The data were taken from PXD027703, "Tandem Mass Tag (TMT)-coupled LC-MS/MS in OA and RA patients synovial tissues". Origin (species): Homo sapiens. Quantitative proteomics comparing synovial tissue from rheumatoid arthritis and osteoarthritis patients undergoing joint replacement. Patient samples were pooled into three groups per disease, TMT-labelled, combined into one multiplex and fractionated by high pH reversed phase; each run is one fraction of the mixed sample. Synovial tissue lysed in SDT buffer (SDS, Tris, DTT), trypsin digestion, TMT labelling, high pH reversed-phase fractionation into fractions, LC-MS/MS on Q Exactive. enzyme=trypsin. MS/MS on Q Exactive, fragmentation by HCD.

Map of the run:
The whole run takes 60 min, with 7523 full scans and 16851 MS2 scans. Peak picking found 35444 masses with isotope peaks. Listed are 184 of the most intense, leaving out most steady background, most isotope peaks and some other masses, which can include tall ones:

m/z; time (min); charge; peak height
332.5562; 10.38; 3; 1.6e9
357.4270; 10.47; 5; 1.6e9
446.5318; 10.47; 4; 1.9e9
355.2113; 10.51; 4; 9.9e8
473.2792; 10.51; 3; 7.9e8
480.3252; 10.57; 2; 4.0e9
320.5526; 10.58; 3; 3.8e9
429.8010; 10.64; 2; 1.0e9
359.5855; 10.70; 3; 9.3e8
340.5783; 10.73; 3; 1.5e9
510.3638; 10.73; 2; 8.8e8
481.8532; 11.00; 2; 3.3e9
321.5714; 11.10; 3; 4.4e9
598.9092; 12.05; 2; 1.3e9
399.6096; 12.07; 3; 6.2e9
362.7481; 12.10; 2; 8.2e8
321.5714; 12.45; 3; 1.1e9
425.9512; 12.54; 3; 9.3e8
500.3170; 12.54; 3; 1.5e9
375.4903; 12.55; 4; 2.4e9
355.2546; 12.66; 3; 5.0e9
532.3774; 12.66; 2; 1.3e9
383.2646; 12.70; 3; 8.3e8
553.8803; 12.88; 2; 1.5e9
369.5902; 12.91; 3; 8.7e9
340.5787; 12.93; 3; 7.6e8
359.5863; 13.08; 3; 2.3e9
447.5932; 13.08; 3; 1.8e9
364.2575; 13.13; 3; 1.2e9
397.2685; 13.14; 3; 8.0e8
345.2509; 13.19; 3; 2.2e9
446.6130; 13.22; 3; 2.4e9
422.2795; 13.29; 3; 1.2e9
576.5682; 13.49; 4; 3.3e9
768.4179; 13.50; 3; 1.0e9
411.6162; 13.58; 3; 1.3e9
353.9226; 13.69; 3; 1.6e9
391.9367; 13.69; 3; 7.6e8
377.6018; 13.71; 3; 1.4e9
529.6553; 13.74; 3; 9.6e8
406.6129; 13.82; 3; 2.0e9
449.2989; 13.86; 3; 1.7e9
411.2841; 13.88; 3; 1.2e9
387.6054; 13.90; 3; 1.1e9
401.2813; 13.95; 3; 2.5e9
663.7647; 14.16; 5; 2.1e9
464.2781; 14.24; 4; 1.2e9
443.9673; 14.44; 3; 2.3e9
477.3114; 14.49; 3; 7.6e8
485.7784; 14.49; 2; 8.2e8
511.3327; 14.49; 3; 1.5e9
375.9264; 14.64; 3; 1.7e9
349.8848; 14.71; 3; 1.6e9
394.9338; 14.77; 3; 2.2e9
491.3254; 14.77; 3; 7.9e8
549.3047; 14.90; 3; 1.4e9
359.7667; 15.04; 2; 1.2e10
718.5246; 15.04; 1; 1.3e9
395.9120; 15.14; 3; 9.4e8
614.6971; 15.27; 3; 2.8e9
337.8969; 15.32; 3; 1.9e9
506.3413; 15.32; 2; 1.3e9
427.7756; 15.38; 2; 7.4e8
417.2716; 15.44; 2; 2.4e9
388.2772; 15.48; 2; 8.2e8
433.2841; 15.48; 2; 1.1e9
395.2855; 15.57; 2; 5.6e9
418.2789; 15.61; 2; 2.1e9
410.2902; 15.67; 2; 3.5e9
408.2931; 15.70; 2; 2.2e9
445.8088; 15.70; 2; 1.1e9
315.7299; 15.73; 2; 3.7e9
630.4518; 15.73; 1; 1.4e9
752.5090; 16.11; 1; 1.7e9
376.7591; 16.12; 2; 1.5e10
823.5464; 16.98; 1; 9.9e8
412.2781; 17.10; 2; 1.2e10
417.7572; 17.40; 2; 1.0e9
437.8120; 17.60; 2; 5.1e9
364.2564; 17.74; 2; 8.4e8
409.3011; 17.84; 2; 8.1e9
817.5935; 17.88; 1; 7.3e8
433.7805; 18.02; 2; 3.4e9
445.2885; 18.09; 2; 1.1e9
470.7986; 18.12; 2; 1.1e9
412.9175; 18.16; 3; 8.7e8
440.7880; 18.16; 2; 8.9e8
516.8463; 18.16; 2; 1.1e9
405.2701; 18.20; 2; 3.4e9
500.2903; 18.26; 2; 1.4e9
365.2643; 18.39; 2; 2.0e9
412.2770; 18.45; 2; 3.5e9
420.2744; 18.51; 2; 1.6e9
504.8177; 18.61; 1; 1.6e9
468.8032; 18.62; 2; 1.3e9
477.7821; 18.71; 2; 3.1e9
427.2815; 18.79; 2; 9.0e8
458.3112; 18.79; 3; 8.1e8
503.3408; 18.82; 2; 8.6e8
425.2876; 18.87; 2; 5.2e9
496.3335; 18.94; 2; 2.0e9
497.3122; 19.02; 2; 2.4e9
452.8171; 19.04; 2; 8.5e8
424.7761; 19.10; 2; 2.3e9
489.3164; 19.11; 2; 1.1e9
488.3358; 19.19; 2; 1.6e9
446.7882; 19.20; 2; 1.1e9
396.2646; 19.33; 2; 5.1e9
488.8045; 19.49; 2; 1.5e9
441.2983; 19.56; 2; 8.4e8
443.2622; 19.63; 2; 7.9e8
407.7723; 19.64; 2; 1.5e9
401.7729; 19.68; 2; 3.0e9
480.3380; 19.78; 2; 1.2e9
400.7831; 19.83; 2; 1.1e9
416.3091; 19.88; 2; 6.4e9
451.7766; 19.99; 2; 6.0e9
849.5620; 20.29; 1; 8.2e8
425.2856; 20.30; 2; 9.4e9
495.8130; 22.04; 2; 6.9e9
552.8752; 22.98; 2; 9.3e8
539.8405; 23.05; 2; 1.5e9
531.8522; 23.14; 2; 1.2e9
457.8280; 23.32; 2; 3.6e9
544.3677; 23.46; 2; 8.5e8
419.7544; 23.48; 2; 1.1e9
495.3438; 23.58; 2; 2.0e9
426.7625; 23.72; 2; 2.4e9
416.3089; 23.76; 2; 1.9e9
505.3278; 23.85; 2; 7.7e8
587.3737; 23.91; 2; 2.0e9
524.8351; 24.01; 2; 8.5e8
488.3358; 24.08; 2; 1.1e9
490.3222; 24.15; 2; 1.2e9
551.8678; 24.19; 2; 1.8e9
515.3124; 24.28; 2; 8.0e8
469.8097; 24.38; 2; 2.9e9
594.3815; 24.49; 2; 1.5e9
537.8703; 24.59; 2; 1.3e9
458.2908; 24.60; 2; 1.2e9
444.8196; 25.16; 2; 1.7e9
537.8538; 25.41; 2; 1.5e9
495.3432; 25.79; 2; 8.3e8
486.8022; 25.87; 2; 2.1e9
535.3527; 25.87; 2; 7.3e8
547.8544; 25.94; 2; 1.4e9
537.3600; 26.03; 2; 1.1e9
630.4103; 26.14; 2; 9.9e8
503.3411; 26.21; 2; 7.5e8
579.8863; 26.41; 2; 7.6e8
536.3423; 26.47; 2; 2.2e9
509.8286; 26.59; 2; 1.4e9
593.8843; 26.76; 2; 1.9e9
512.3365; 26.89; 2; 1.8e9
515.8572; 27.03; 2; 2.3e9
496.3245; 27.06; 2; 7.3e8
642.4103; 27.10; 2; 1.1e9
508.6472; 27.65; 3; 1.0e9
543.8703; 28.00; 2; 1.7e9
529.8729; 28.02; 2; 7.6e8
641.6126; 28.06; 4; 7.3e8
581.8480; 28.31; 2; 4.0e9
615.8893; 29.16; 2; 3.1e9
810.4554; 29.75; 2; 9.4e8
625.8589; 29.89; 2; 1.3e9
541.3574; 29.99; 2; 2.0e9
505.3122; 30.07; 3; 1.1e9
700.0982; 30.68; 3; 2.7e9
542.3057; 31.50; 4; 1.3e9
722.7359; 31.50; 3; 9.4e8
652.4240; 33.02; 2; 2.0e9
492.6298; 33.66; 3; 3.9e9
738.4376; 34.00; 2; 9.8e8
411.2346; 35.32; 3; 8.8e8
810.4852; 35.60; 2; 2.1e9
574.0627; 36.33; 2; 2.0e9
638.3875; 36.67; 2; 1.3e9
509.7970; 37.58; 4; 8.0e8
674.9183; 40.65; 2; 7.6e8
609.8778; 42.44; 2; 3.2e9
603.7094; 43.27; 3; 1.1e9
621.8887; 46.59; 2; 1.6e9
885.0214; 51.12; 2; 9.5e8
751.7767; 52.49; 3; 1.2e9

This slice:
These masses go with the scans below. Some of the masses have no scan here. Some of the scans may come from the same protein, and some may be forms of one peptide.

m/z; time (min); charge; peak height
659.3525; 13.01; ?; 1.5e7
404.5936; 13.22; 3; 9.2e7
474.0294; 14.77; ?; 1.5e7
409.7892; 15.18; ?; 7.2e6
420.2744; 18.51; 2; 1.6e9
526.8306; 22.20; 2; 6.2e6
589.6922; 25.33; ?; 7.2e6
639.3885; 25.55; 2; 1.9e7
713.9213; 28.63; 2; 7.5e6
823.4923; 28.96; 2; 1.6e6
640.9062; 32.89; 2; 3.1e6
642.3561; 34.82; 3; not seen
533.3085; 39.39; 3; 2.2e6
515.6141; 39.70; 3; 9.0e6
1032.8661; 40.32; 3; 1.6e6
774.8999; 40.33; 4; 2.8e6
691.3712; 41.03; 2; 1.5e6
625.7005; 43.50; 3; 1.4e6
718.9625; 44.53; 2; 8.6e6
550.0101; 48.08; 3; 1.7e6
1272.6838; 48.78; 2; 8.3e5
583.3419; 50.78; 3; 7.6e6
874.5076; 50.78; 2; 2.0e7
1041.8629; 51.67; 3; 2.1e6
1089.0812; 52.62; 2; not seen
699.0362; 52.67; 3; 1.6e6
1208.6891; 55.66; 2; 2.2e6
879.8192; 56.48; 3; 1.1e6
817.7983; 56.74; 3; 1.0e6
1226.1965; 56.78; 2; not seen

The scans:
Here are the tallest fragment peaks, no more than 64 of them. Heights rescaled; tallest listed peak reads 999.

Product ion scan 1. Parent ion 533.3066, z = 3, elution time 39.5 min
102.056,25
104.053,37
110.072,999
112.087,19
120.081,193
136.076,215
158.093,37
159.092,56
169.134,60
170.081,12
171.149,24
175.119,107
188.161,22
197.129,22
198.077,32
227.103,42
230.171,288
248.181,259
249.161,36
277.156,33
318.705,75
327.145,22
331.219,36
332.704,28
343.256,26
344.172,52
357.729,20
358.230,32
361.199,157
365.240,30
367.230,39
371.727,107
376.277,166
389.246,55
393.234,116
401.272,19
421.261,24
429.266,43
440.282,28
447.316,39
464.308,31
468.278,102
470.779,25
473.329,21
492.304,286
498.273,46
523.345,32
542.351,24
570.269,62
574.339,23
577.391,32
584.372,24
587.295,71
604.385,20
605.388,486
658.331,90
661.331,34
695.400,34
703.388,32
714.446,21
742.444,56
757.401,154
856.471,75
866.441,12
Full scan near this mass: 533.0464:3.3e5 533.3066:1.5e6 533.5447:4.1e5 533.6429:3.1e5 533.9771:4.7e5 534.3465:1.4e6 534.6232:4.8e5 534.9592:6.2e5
Top candidate: [TMT6plex]-YVLHVVAPEWR
Posterior probability: 99%
Peak labels: 102.056 -> immonium E; 110.072 -> immonium H; 112.087 -> immonium R-NH3; 136.076 -> immonium Y; 158.093 -> y1-NH3+; 159.092 -> immonium W; 175.119 -> y1+; 227.103 -> int(PE); 230.171 -> whole tag; 344.172 -> y2-NH3+; 361.199 -> y2+; 365.240 -> a1+; 371.727 -> b4++; 393.234 -> b1+; 421.261 -> b5++; 464.308 -> a2+; 492.304 -> b2+; 570.269 -> y4-NH3+; 577.391 -> a3+; 587.295 -> y4+; 605.388 -> b3+; 658.331 -> y5+; 742.444 -> b4+; 757.401 -> y6+; 856.471 -> y7+

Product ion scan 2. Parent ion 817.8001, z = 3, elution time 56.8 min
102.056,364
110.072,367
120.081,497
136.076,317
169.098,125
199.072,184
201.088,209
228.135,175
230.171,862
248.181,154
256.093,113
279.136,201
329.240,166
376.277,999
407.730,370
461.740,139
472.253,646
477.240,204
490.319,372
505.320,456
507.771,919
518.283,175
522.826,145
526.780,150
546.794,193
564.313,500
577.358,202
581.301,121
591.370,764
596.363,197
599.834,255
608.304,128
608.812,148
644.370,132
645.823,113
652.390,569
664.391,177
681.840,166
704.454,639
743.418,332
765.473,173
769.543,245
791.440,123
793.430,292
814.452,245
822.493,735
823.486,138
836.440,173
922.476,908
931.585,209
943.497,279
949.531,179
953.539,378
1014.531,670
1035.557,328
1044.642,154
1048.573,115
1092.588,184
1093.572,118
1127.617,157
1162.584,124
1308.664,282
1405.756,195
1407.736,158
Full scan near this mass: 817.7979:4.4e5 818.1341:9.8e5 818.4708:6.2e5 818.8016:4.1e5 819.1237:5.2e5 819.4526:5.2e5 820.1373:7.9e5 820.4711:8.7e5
Top candidate: [TMT6plex]-SFLSEELGSEVLNLLTNK[TMT6plex]
Posterior probability: 99%
Peak labels: 102.056 -> immonium E; 120.081 -> immonium F; 230.171 -> whole tag; 376.277 -> y1+; 477.240 -> int(FLSE); 490.319 -> y2+; 522.826 -> y7++; 577.358 -> b3+; 591.370 -> y3+; 664.391 -> b4+; 704.454 -> y4+; 765.473 -> y12++; 793.430 -> b5+; 922.476 -> b6+; 931.585 -> y6+; 1035.557 -> b7+; 1044.642 -> y7+; 1092.588 -> b8+; 1308.664 -> b10+; 1407.736 -> b11+

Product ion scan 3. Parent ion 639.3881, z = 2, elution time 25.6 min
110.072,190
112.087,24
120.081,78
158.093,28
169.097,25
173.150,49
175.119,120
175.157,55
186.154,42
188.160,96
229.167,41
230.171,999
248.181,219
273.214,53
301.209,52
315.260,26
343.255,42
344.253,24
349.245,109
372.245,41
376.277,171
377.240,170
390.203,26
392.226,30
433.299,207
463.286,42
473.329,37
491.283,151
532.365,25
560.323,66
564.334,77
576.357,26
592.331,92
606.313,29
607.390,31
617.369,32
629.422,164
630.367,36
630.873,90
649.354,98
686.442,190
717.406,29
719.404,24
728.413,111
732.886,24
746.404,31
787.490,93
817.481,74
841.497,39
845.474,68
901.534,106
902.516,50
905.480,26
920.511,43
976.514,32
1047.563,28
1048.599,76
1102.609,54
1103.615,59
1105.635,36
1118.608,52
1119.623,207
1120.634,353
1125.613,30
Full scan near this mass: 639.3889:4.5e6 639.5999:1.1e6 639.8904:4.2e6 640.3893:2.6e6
Top candidate: [TMT6plex]-FNTGPVGK[TMT6plex]
Posterior probability: 99%
Peak labels: 120.081 -> immonium F; 230.171 -> whole tag; 349.245 -> a1+; 376.277 -> y1+; 377.240 -> b1+; 433.299 -> y2+; 463.286 -> a2+; 491.283 -> b2+; 532.365 -> y3+; 564.334 -> a3+; 592.331 -> b3+; 629.422 -> y4+; 630.873 -> p-NH3++; 649.354 -> b4+; 686.442 -> y5+; 746.404 -> b5+; 787.490 -> y6+; 817.481 -> a6+; 845.474 -> b6+; 901.534 -> y7+

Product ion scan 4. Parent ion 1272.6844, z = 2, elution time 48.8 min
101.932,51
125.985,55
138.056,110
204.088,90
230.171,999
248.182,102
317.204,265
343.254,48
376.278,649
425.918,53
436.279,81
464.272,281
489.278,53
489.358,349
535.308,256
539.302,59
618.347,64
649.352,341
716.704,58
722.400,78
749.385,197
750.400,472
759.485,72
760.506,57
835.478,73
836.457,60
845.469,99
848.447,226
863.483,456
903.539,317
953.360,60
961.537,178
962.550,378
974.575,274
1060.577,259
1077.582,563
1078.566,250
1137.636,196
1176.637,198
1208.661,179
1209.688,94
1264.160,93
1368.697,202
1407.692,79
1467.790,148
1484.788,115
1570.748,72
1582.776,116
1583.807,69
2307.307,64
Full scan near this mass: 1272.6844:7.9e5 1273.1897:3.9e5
Top candidate: [TMT6plex]-SFANTLVDVC[Carbamidomethyl]AYAGSGNVLK[TMT6plex]
Posterior probability: 99%
Peak labels: 230.171 -> whole tag; 317.204 -> b1+; 376.278 -> y1+; 436.279 -> a2+; 464.272 -> b2+; 489.358 -> y2+; 535.308 -> b3+; 649.352 -> b4+; 722.400 -> a5+; 750.400 -> b5+; 759.485 -> y5+; 845.469 -> b6-H2O+; 863.483 -> b6+; 903.539 -> y7+; 962.550 -> b7+; 974.575 -> y8+; 1077.582 -> b8+; 1137.636 -> y9+; 1176.637 -> b9+; 1208.661 -> y10+; 1264.160 -> p-NH3++; 1368.697 -> y11+; 1407.692 -> b11+; 1467.790 -> y12+; 1570.748 -> b12+

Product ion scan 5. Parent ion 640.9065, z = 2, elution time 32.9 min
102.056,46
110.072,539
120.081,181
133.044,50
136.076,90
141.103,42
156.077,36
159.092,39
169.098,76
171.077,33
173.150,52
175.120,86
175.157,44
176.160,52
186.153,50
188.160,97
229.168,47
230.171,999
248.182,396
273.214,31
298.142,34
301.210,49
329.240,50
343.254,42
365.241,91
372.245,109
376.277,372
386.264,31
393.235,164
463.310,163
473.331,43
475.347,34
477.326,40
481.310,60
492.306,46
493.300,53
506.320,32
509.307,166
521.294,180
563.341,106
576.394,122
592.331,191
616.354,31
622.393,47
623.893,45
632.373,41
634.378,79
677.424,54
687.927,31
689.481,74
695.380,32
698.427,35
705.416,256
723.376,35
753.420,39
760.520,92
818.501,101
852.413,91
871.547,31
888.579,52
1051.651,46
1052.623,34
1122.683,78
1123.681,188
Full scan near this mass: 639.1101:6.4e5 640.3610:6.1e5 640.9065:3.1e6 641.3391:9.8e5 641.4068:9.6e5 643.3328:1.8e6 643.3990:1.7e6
Top candidate: [TMT6plex]-YQALLSK[TMT6plex]
Posterior probability: 99%
Peak labels: 136.076 -> immonium Y; 230.171 -> whole tag; 365.241 -> a1+; 372.245 -> y5-NH3++; 376.277 -> y1+; 393.235 -> b1+; 463.310 -> y2+; 493.300 -> a2+; 521.294 -> b2+; 576.394 -> y3+; 592.331 -> b3+; 677.424 -> a4+; 689.481 -> y4+; 705.416 -> b4+; 760.520 -> y5+; 818.501 -> b5+; 871.547 -> y6-NH3+; 888.579 -> y6+

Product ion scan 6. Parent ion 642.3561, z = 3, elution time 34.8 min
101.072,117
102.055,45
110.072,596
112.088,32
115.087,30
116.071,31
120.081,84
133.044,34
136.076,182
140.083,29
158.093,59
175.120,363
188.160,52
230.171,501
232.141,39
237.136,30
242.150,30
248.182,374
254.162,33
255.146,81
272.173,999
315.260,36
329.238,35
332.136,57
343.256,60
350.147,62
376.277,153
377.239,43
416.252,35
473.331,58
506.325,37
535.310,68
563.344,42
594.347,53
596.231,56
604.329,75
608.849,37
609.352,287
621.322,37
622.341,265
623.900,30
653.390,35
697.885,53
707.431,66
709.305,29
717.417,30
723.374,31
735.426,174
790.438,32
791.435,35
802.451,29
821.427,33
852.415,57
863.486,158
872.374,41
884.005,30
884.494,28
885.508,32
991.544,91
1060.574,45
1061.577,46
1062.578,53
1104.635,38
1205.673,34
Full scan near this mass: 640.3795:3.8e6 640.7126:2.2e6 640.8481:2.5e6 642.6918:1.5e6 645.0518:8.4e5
Top candidate: [TMT6plex]-FTGSLQQLTVHPDPR
Posterior probability: 99%
Peak labels: 101.072 -> immonium Q; 110.072 -> immonium H; 112.088 -> immonium R-NH3; 120.081 -> immonium F; 158.093 -> y1-NH3+; 175.120 -> y1+; 230.171 -> whole tag; 237.136 -> int(VH); 242.150 -> int(LQ); 254.162 -> y2-H2O+; 255.146 -> y2-NH3+; 272.173 -> y2+; 350.147 -> int(HPD); 377.239 -> b1+; 535.310 -> b3+; 594.347 -> a4+; 604.329 -> b4-H2O+; 622.341 -> b4+; 707.431 -> a5+; 717.417 -> b5-H2O+; 735.426 -> b5+; 821.427 -> y7+; 863.486 -> b6+; 991.544 -> b7+; 1062.578 -> y9+; 1104.635 -> b8+; 1205.673 -> b9+

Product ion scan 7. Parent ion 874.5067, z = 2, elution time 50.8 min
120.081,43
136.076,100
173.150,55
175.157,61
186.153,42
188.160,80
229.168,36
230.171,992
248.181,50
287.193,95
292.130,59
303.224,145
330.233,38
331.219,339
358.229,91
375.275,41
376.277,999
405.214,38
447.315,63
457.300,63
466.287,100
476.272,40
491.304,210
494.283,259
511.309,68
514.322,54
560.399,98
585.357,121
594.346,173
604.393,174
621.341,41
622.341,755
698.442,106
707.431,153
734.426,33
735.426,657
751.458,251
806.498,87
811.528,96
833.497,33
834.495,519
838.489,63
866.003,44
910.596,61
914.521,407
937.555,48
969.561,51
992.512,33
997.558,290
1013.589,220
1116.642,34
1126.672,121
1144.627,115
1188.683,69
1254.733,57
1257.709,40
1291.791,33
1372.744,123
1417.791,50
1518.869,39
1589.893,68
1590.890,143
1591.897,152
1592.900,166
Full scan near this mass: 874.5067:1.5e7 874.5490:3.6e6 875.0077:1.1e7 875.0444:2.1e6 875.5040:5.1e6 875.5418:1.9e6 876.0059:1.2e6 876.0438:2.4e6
Top candidate: [TMT6plex]-TYQLVYFLDK[TMT6plex]
Posterior probability: 99%
Peak labels: 120.081 -> immonium F; 136.076 -> immonium Y; 230.171 -> whole tag; 292.130 -> int(YQ); 303.224 -> a1+; 331.219 -> b1+; 376.277 -> y1+; 405.214 -> int(YQL); 466.287 -> a2+; 476.272 -> b2-H2O+; 491.304 -> y2+; 494.283 -> b2+; 594.346 -> a3+; 604.393 -> y3+; 622.341 -> b3+; 707.431 -> a4+; 734.426 -> y4-NH3+; 735.426 -> b4+; 751.458 -> y4+; 806.498 -> a5+; 834.495 -> b5+; 914.521 -> y5+; 969.561 -> a6+; 997.558 -> b6+; 1013.589 -> y6+; 1126.672 -> y7+; 1144.627 -> b7+; 1254.733 -> y8+; 1257.709 -> b8+; 1372.744 -> b9+; 1417.791 -> y9+

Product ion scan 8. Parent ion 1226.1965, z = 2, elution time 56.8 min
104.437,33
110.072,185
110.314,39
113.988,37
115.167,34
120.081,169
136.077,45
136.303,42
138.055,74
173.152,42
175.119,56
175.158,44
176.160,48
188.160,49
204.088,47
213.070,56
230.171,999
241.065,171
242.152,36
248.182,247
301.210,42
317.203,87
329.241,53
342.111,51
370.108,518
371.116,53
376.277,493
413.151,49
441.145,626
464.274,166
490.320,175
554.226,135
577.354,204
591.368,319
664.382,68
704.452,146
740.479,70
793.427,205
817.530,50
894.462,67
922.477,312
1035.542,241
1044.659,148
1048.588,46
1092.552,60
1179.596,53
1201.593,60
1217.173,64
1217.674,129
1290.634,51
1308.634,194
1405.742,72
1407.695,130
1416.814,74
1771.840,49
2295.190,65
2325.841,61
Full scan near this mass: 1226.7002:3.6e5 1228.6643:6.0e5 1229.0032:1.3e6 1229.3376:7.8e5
Same neutral mass as scan 2, at another charge and at about the same time. Recurring here: that scan's b5+, b6+, b7+, y1+, y2+, y3+, y4+ and y7+.
Top candidate: [TMT6plex]-SFLSEELGSEVLNLLTNK[TMT6plex]
Posterior probability: 99%
Peak labels: 120.081 -> immonium F; 230.171 -> whole tag; 317.203 -> b1+; 376.277 -> y1+; 464.274 -> b2+; 490.320 -> y2+; 577.354 -> b3+; 591.368 -> y3+; 664.382 -> b4+; 704.452 -> y4+; 793.427 -> b5+; 817.530 -> y5+; 922.477 -> b6+; 1035.542 -> b7+; 1044.659 -> y7+; 1179.596 -> b9+; 1217.173 -> p-H2O++; 1217.674 -> p-NH3++; 1290.634 -> b10-H2O+; 1308.634 -> b10+; 1407.695 -> b11+; 1416.814 -> y11+

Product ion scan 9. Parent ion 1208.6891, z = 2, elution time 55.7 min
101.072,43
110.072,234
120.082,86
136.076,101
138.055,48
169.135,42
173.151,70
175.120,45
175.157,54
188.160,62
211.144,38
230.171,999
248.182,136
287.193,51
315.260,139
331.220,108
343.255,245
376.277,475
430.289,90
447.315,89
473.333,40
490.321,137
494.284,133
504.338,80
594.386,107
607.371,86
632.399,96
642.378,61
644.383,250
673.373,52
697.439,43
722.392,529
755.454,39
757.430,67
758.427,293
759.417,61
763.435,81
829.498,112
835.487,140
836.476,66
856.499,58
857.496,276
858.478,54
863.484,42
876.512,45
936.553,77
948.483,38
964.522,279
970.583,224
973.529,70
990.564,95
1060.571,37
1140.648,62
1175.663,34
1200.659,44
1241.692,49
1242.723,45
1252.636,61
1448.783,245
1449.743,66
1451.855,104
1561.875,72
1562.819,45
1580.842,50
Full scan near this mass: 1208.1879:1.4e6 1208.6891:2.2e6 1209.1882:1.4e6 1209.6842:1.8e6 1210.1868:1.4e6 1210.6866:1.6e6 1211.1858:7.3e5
Top candidate: [TMT6plex]-TYLDIEPITGFTLQFAK[TMT6plex] via the M+1 peak
Posterior probability: 99%
Peak labels: 101.072 -> immonium Q; 120.082 -> immonium F; 136.076 -> immonium Y; 230.171 -> whole tag; 331.220 -> b1+; 376.277 -> y1+; 430.289 -> y2-NH3+; 447.315 -> y2+; 494.284 -> b2+; 594.386 -> y3+; 607.371 -> b3+; 722.392 -> b4+; 835.487 -> b5+; 964.522 -> b6+; 1140.648 -> y8+; 1241.692 -> y9+; 1451.855 -> y11+; 1562.819 -> b12-H2O+; 1580.842 -> b12+

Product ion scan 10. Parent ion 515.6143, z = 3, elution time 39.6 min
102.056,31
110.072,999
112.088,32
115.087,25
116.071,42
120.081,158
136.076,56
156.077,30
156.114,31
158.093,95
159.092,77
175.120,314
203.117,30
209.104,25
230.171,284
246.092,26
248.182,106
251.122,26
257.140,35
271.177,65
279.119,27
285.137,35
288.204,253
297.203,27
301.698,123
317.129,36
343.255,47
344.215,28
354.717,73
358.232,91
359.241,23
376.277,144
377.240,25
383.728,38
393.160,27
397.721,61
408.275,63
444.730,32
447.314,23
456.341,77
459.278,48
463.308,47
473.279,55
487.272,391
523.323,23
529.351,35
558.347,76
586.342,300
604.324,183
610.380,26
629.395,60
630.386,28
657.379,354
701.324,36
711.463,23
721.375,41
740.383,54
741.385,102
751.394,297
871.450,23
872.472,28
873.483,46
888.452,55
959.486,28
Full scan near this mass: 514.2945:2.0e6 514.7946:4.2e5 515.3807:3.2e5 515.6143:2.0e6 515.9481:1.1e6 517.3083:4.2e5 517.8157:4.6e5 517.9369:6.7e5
Top candidate: [TMT6plex]-GAEVAHFMNALR
Posterior probability: 99%
Peak labels: 102.056 -> immonium E; 110.072 -> immonium H; 112.088 -> immonium R-NH3; 120.081 -> immonium F; 158.093 -> y1-NH3+; 175.120 -> y1+; 209.104 -> int(AH); 230.171 -> whole tag; 246.092 -> int(MN); 251.122 -> int(FM-CO); 257.140 -> int(HF-CO); 271.177 -> y2-NH3+; 279.119 -> int(FM); 285.137 -> int(HF); 288.204 -> y2+; 317.129 -> int(MNA); 358.232 -> b2+; 359.241 -> y3+; 393.160 -> int(FMN); 397.721 -> b6++; 444.730 -> y7++; 459.278 -> a3+; 473.279 -> y4+; 487.272 -> b3+; 558.347 -> a4+; 586.342 -> b4+; 604.324 -> y5+; 657.379 -> b5+; 751.394 -> y6+; 888.452 -> y7+; 959.486 -> y8+

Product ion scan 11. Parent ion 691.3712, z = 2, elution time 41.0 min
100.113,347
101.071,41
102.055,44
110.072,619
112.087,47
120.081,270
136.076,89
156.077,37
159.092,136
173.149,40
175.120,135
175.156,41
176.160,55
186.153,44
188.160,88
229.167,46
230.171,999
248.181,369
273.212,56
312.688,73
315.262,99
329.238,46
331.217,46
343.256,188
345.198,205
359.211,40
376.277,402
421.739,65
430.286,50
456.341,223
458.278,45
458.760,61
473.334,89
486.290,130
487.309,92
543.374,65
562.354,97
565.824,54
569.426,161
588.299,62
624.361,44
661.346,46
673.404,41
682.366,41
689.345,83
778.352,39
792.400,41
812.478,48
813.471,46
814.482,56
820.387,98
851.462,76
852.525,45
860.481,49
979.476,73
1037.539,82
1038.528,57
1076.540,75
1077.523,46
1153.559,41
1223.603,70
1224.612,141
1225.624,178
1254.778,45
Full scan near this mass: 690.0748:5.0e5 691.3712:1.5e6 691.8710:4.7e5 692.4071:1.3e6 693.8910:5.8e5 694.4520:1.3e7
Top candidate: [TMT6plex]-DWGTMWK[TMT6plex]
Posterior probability: 99%
Peak labels: 159.092 -> immonium W; 230.171 -> whole tag; 345.198 -> b1+; 376.277 -> y1+; 562.354 -> y2+; 588.299 -> b3+; 661.346 -> a4+; 682.366 -> p-H2O++; 689.345 -> b4+; 820.387 -> b5+; 851.462 -> y5+; 1037.539 -> y6+

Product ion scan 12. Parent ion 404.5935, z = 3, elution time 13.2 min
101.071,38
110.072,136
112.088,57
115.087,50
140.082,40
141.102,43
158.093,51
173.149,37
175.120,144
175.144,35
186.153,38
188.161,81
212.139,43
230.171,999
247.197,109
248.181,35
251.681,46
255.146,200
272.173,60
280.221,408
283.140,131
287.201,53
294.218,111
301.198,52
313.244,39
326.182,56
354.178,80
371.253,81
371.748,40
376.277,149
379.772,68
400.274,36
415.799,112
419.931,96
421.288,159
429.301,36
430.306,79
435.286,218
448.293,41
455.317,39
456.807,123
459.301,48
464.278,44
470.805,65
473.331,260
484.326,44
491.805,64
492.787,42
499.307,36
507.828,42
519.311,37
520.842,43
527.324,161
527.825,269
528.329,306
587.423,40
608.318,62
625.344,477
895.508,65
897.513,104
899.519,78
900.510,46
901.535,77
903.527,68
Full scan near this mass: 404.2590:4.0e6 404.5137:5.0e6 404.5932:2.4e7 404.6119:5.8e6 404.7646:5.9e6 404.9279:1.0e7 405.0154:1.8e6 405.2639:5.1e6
Top candidate: [TMT6plex]-K[TMT6plex]PGAQPR
Posterior probability: 80%
Peak labels: 101.071 -> immonium Q; 112.088 -> immonium R-NH3; 158.093 -> y1-NH3+; 175.120 -> y1+; 230.171 -> whole tag; 255.146 -> y2-NH3+; 272.173 -> y2+; 294.218 -> b1++; 371.253 -> b3++; 470.805 -> b5++; 587.423 -> b1+; 608.318 -> y6-NH3+; 625.344 -> y6+

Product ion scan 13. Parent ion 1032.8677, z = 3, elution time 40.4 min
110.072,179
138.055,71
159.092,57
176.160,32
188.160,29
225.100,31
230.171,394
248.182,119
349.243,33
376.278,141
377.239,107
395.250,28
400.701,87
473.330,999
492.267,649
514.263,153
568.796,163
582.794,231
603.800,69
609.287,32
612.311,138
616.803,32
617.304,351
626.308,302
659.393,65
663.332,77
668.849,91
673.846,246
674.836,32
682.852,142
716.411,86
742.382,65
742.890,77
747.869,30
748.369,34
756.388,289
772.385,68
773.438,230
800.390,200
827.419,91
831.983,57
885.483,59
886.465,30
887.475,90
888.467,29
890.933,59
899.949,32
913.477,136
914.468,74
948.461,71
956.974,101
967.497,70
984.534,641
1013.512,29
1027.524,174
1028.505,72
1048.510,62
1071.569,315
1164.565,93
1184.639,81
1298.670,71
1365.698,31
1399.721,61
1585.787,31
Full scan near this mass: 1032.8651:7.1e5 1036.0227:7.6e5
Top candidate: [TMT6plex]-FN[Deamidated]GGGHINHSIFWTNLSPNGGGEPK[TMT6plex]
Posterior probability: 99%
Peak labels: 110.072 -> immonium H; 159.092 -> immonium W; 225.100 -> int(HS); 230.171 -> whole tag; 349.243 -> a1+; 376.278 -> y1+; 377.239 -> b1+; 400.701 -> b6++; 473.330 -> y2+; 492.267 -> b2+; 514.263 -> b8++; 582.794 -> b9++; 617.304 -> b10-H2O++; 626.308 -> b10++; 659.393 -> y4+; 663.332 -> b5+; 673.846 -> b11-H2O++; 682.852 -> b11++; 716.411 -> y5+; 747.869 -> b12-NH3++; 748.369 -> b12-NH3++ isotope; 756.388 -> b12++; 773.438 -> y6+; 800.390 -> b6+; 885.483 -> a7+; 887.475 -> y7+; 890.933 -> b14-H2O++; 899.949 -> b14++; 913.477 -> b7+; 948.461 -> b15-NH3++; 956.974 -> b15++; 967.497 -> y8-NH3+; 984.534 -> y8+; 1013.512 -> b16++; 1027.524 -> b8+; 1048.510 -> b17-NH3++; 1071.569 -> y9+; 1164.565 -> b9+; 1184.639 -> y10+; 1399.721 -> y12+

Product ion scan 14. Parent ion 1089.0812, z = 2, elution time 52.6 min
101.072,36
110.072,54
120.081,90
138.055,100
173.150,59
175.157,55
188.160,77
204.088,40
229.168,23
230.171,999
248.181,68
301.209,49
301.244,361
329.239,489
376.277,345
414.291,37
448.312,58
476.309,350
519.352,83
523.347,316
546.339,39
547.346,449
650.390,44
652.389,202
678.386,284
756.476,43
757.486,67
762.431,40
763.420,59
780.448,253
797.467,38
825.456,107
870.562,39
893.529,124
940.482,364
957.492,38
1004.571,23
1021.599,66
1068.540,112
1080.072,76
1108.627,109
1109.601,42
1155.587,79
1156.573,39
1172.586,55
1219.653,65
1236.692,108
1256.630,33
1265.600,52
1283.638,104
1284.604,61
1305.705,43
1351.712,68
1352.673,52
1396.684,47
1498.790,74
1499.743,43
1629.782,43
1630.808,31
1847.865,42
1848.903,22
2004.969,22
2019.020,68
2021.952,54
Top candidate: no reliable match

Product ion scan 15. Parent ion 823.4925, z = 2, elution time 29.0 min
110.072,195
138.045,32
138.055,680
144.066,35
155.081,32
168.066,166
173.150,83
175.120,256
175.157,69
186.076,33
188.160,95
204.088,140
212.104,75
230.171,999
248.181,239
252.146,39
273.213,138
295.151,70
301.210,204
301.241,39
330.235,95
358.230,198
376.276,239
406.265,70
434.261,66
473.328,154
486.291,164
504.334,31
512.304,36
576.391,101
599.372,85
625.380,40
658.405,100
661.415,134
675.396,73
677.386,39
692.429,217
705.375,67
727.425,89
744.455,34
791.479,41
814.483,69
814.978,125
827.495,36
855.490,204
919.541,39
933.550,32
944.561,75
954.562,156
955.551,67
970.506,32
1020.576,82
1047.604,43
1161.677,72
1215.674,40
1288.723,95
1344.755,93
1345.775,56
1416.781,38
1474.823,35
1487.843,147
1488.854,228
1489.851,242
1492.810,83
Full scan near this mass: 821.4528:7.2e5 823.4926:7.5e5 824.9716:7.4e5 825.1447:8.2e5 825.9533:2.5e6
Top candidate: [TMT6plex]-QQLQQVPGLLHR
Posterior probability: 99%
Peak labels: 110.072 -> immonium H; 175.120 -> y1+; 230.171 -> whole tag; 295.151 -> y2-NH3+; 330.235 -> a1+; 358.230 -> b1+; 486.291 -> b2+; 599.372 -> b3+; 675.396 -> y6-NH3+; 692.429 -> y6+; 727.425 -> b4+; 791.479 -> y7+; 814.483 -> p-H2O++; 814.978 -> p-NH3++; 827.495 -> a5+; 855.490 -> b5+; 919.541 -> y8+; 954.562 -> b6+; 1047.604 -> y9+; 1288.723 -> y11+

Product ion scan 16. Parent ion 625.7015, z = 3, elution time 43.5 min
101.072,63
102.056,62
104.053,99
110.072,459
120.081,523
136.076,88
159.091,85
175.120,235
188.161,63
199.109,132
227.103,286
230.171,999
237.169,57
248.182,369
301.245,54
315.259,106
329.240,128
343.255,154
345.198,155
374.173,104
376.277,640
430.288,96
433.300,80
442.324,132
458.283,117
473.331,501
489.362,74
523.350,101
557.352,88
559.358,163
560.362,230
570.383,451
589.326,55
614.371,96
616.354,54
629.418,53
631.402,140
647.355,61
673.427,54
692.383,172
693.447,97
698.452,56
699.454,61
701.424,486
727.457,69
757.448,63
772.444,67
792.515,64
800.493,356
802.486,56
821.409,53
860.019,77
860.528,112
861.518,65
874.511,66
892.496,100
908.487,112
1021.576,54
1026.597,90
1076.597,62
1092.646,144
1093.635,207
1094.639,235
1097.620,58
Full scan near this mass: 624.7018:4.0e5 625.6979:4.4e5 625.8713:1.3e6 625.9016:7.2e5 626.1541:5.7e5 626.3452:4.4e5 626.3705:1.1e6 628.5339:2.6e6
Top candidate: [TMT6plex]-VIQMVPEFAASPK[TMT6plex]
Posterior probability: 99%
Peak labels: 101.072 -> immonium Q; 102.056 -> immonium E; 104.053 -> immonium M; 120.081 -> immonium F; 230.171 -> whole tag; 237.169 -> y2++; 301.245 -> a1+; 329.240 -> b1+; 374.173 -> int(PEF); 376.277 -> y1+; 442.324 -> b2+; 473.331 -> y2+; 560.362 -> y3+; 570.383 -> b3+; 614.371 -> y4-NH3+; 631.402 -> y4+; 673.427 -> a4+; 701.424 -> b4+; 800.493 -> b5+; 1026.597 -> b7+

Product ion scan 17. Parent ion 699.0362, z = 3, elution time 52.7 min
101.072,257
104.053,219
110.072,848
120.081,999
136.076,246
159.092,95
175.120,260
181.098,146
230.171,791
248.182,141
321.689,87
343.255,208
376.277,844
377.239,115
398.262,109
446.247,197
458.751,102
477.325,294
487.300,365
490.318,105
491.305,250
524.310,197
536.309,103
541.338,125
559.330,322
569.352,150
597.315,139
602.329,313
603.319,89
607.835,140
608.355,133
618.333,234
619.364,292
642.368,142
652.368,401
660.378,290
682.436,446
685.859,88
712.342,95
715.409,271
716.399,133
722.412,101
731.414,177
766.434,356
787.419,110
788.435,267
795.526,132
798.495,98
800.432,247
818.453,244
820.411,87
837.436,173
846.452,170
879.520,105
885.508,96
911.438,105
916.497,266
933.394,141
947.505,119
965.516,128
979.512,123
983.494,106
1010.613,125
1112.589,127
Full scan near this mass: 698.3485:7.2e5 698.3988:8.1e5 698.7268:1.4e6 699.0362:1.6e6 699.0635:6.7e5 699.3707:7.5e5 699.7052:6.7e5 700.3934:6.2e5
Top candidate: [TMT6plex]-DTTALSFFHMLN[Deamidated]GAALR
Posterior probability: 99%
Peak labels: 104.053 -> immonium M; 110.072 -> immonium H; 120.081 -> immonium F; 175.120 -> y1+; 230.171 -> whole tag; 446.247 -> b2+; 487.300 -> y5+; 602.329 -> y6+; 618.333 -> b4+; 715.409 -> y7+; 731.414 -> b5+; 800.432 -> b6-H2O+; 818.453 -> b6+; 846.452 -> y8+; 947.505 -> b7-H2O+; 965.516 -> b7+; 1112.589 -> b8+

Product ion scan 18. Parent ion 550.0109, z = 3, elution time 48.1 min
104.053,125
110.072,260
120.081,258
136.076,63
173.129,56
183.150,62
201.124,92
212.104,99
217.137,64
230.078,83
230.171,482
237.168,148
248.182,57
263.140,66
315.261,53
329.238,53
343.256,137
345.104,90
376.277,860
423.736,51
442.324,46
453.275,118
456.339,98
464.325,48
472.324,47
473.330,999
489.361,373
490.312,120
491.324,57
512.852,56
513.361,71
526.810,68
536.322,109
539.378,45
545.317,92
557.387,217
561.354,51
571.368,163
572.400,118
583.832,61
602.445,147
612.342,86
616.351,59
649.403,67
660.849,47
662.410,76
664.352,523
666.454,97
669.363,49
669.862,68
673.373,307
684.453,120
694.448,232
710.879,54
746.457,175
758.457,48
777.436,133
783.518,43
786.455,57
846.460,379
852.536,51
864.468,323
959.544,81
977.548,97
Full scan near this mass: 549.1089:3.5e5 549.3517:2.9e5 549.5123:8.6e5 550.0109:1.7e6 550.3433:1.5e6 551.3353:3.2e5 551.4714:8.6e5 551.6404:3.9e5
Top candidate: [TMT6plex]-ATFDISLVVPK[TMT6plex]
Posterior probability: 99%
Peak labels: 120.081 -> immonium F; 173.129 -> int(IS-CO); 201.124 -> int(IS); 230.171 -> whole tag; 237.168 -> y2++; 376.277 -> y1+; 473.330 -> y2+; 572.400 -> y3+; 664.352 -> b4+; 777.436 -> b5+; 846.460 -> b6-H2O+; 864.468 -> b6+; 959.544 -> b7-H2O+; 977.548 -> b7+

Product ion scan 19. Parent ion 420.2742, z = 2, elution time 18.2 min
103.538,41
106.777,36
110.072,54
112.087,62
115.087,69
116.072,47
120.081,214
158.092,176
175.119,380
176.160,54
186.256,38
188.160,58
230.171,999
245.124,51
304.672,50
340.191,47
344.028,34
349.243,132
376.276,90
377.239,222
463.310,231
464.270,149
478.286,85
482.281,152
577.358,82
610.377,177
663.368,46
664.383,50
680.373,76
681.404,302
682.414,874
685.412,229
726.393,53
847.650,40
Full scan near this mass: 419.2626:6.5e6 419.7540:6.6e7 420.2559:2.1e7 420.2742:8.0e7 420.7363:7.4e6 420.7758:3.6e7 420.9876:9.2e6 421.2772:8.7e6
Top candidate: unassigned

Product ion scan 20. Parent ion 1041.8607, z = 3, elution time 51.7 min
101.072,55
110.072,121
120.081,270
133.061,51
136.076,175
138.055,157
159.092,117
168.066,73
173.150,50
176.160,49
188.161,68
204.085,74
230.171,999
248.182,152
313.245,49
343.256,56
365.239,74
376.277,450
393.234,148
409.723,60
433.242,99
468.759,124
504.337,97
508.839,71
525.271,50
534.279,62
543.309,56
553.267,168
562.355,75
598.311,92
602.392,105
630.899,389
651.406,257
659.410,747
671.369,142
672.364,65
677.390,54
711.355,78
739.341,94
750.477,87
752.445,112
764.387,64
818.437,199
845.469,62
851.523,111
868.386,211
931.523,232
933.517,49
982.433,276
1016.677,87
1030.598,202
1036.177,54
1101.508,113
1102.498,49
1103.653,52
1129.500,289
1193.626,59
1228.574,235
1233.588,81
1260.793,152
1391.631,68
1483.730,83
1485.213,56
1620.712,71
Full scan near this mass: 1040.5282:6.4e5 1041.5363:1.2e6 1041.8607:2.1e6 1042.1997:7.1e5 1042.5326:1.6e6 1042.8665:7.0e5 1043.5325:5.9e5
Top candidate: [TMT6plex]-YC[Carbamidomethyl]WENFVYNDNEPFK[TMT6plex]PWK[TMT6plex]
Posterior probability: 99%
Peak labels: 120.081 -> immonium F; 136.076 -> immonium Y; 159.092 -> immonium W; 230.171 -> whole tag; 365.239 -> a1+; 376.277 -> y1+; 393.234 -> b1+; 508.839 -> y4++; 525.271 -> a2+; 553.267 -> b2+; 562.355 -> y2+; 602.392 -> int(PFK[TMT6plex]); 630.899 -> y6++; 659.410 -> y3+; 711.355 -> a3+; 739.341 -> b3+; 752.445 -> y8++; 868.386 -> b4+; 982.433 -> b5+; 1016.677 -> y4+; 1101.508 -> a6+; 1129.500 -> b6+; 1228.574 -> b7+; 1260.793 -> y6+; 1391.631 -> b8+; 1620.712 -> b10+

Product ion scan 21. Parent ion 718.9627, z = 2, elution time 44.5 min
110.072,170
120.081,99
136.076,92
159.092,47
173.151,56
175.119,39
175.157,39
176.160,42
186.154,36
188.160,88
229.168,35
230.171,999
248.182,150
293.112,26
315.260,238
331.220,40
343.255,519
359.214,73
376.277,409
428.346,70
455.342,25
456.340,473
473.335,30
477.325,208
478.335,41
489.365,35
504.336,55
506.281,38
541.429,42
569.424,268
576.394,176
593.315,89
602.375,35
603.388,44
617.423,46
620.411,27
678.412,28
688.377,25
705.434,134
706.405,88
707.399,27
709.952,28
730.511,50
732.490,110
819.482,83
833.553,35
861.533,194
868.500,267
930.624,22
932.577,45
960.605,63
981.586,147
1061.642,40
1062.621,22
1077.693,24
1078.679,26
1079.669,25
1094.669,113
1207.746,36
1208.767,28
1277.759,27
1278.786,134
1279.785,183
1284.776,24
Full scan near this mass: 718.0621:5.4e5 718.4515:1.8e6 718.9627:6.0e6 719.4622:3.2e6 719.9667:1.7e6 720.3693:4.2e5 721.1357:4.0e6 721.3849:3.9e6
Top candidate: [TMT6plex]-EFSILLQK[TMT6plex] via the M+1 peak
Posterior probability: 90%
Peak labels: 120.081 -> immonium F; 230.171 -> whole tag; 331.220 -> a1+; 359.214 -> b1+; 376.277 -> y1+; 504.336 -> y2+; 506.281 -> b2+; 593.315 -> b3+; 617.423 -> y3+; 706.405 -> b4+; 730.511 -> y4+; 819.482 -> b5+; 930.624 -> y6+; 932.577 -> b6+; 1077.693 -> y7+

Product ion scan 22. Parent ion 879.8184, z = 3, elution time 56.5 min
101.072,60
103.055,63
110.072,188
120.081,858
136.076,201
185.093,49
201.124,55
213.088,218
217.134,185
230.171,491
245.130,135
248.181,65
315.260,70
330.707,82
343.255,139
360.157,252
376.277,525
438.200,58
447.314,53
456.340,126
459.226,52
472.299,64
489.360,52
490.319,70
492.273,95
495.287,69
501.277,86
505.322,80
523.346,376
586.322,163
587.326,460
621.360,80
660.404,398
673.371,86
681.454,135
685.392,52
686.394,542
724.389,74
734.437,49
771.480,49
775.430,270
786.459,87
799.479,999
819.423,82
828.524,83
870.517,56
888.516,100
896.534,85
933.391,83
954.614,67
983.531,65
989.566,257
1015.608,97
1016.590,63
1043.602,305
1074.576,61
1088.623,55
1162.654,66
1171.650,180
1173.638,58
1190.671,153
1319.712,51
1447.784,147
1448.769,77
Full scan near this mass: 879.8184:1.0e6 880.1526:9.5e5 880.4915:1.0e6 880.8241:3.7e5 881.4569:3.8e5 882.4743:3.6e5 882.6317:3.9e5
Top candidate: [TMT6plex]-IEDVLPFFPDFVTIDHFK[TMT6plex]
Posterior probability: 99%
Peak labels: 110.072 -> immonium H; 120.081 -> immonium F; 185.093 -> int(PD-CO); 201.124 -> int(VT); 213.088 -> int(PD); 217.134 -> int(PF-CO); 230.171 -> whole tag; 245.130 -> int(PF); 315.260 -> a1+; 330.707 -> y3++; 343.255 -> b1+; 360.157 -> int(FPD); 376.277 -> y1+; 459.226 -> int(PDFV); 472.299 -> b2+; 495.287 -> y6++; 523.346 -> y2+; 587.326 -> b3+; 660.404 -> y3+; 686.394 -> b4+; 724.389 -> y10++; 771.480 -> a5+; 775.430 -> y4+; 799.479 -> b5+; 888.516 -> y5+; 896.534 -> b6+; 989.566 -> y6+; 1015.608 -> a7+; 1043.602 -> b7+; 1074.576 -> y16-H2O++; 1190.671 -> b8+; 1447.784 -> y10+

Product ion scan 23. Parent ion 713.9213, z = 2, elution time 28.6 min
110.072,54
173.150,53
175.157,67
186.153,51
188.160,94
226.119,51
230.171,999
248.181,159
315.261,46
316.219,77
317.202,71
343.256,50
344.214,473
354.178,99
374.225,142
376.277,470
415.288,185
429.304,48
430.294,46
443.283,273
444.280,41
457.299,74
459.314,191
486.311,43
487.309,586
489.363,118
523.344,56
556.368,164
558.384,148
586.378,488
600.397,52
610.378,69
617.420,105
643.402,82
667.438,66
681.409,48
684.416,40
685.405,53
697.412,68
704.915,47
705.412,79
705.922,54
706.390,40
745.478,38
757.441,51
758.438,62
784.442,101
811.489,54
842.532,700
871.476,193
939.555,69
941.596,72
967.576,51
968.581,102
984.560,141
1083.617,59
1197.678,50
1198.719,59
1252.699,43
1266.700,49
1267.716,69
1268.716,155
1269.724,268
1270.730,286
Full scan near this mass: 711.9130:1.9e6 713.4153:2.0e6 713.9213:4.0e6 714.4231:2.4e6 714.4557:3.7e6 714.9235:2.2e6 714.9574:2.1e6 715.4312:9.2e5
Top candidate: [TMT6plex]-NVISSSSFK[TMT6plex]
Posterior probability: 99%
Peak labels: 230.171 -> whole tag; 316.219 -> a1+; 344.214 -> b1+; 376.277 -> y1+; 415.288 -> a2+; 443.283 -> b2+; 523.344 -> y2+; 556.368 -> b3+; 610.378 -> y3+; 643.402 -> b4+; 697.412 -> y4+; 704.915 -> p-H2O++; 705.412 -> p-NH3++; 784.442 -> y5+; 871.476 -> y6+; 984.560 -> y7+
Another precursor seems to contribute: [TMT6plex]-SGLVPQQIK[TMT6plex] [z=2] - 374.225 -> b2+; 487.309 -> b3+; 489.363 -> y2+; 586.378 -> b4+; 617.420 -> y3+; 745.478 -> y4+; 811.489 -> b6+; 842.532 -> y5+; 939.555 -> b7+; 941.596 -> y6+

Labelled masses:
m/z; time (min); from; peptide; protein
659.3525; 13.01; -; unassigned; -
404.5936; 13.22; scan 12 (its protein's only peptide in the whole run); [TMT6plex]-K[TMT6plex]PGAQPR (uncertain); TCF20, if the peptide is right (rests on one peptide)
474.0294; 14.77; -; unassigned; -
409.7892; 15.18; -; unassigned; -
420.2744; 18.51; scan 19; unassigned; -
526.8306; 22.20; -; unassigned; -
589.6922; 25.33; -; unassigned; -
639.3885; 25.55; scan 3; [TMT6plex]-FNTGPVGK[TMT6plex]; PRPF8
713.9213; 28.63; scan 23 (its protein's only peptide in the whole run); [TMT6plex]-NVISSSSFK[TMT6plex]; GPS1 (rests on one peptide)
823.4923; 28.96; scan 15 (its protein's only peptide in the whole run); [TMT6plex]-QQLQQVPGLLHR; TTLL12 (rests on one peptide)
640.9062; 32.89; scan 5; [TMT6plex]-YQALLSK[TMT6plex]; SYNE2
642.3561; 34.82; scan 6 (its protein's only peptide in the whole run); [TMT6plex]-FTGSLQQLTVHPDPR; COL15A1 (rests on one peptide)
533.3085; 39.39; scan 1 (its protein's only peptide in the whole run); [TMT6plex]-YVLHVVAPEWR; PARP14 (rests on one peptide)
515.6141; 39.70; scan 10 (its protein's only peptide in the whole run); [TMT6plex]-GAEVAHFMNALR; NT5E (rests on one peptide)
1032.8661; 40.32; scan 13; [TMT6plex]-FN[Deamidated]GGGHINHSIFWTNLSPNGGGEPK[TMT6plex]; SOD2
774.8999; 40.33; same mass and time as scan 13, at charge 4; [TMT6plex]-FN[Deamidated]GGGHINHSIFWTNLSPNGGGEPK[TMT6plex]; SOD2
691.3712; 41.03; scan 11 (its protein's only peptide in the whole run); [TMT6plex]-DWGTMWK[TMT6plex]; DOCK4 (rests on one peptide)
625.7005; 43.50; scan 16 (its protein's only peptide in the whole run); [TMT6plex]-VIQMVPEFAASPK[TMT6plex]; SNX29 (rests on one peptide)
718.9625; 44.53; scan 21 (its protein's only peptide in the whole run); [TMT6plex]-EFSILLQK[TMT6plex] via the M+1 peak; DST (rests on one peptide)
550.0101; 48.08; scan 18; [TMT6plex]-ATFDISLVVPK[TMT6plex]; NPEPPS (or a close relative)
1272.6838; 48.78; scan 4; [TMT6plex]-SFANTLVDVC[Carbamidomethyl]AYAGSGNVLK[TMT6plex]; PSMD2
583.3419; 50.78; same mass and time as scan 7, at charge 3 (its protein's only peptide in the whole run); [TMT6plex]-TYQLVYFLDK[TMT6plex]; RNPEP (rests on one peptide)
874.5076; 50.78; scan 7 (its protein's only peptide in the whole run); [TMT6plex]-TYQLVYFLDK[TMT6plex]; RNPEP (rests on one peptide)
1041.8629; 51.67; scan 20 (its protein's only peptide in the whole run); [TMT6plex]-YC[Carbamidomethyl]WENFVYNDNEPFK[TMT6plex]PWK[TMT6plex]; APOBEC3C (rests on one peptide)
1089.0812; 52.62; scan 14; unassigned; -
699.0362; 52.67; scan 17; [TMT6plex]-DTTALSFFHMLN[Deamidated]GAALR; LRPPRC
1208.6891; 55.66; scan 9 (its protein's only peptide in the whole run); [TMT6plex]-TYLDIEPITGFTLQFAK[TMT6plex] via the M+1 peak; CD36 (rests on one peptide)
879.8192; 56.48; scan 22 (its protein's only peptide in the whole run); [TMT6plex]-IEDVLPFFPDFVTIDHFK[TMT6plex]; VPS18 (rests on one peptide)
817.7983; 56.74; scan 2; [TMT6plex]-SFLSEELGSEVLNLLTNK[TMT6plex]; SLFN5
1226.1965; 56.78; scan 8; [TMT6plex]-SFLSEELGSEVLNLLTNK[TMT6plex]; SLFN5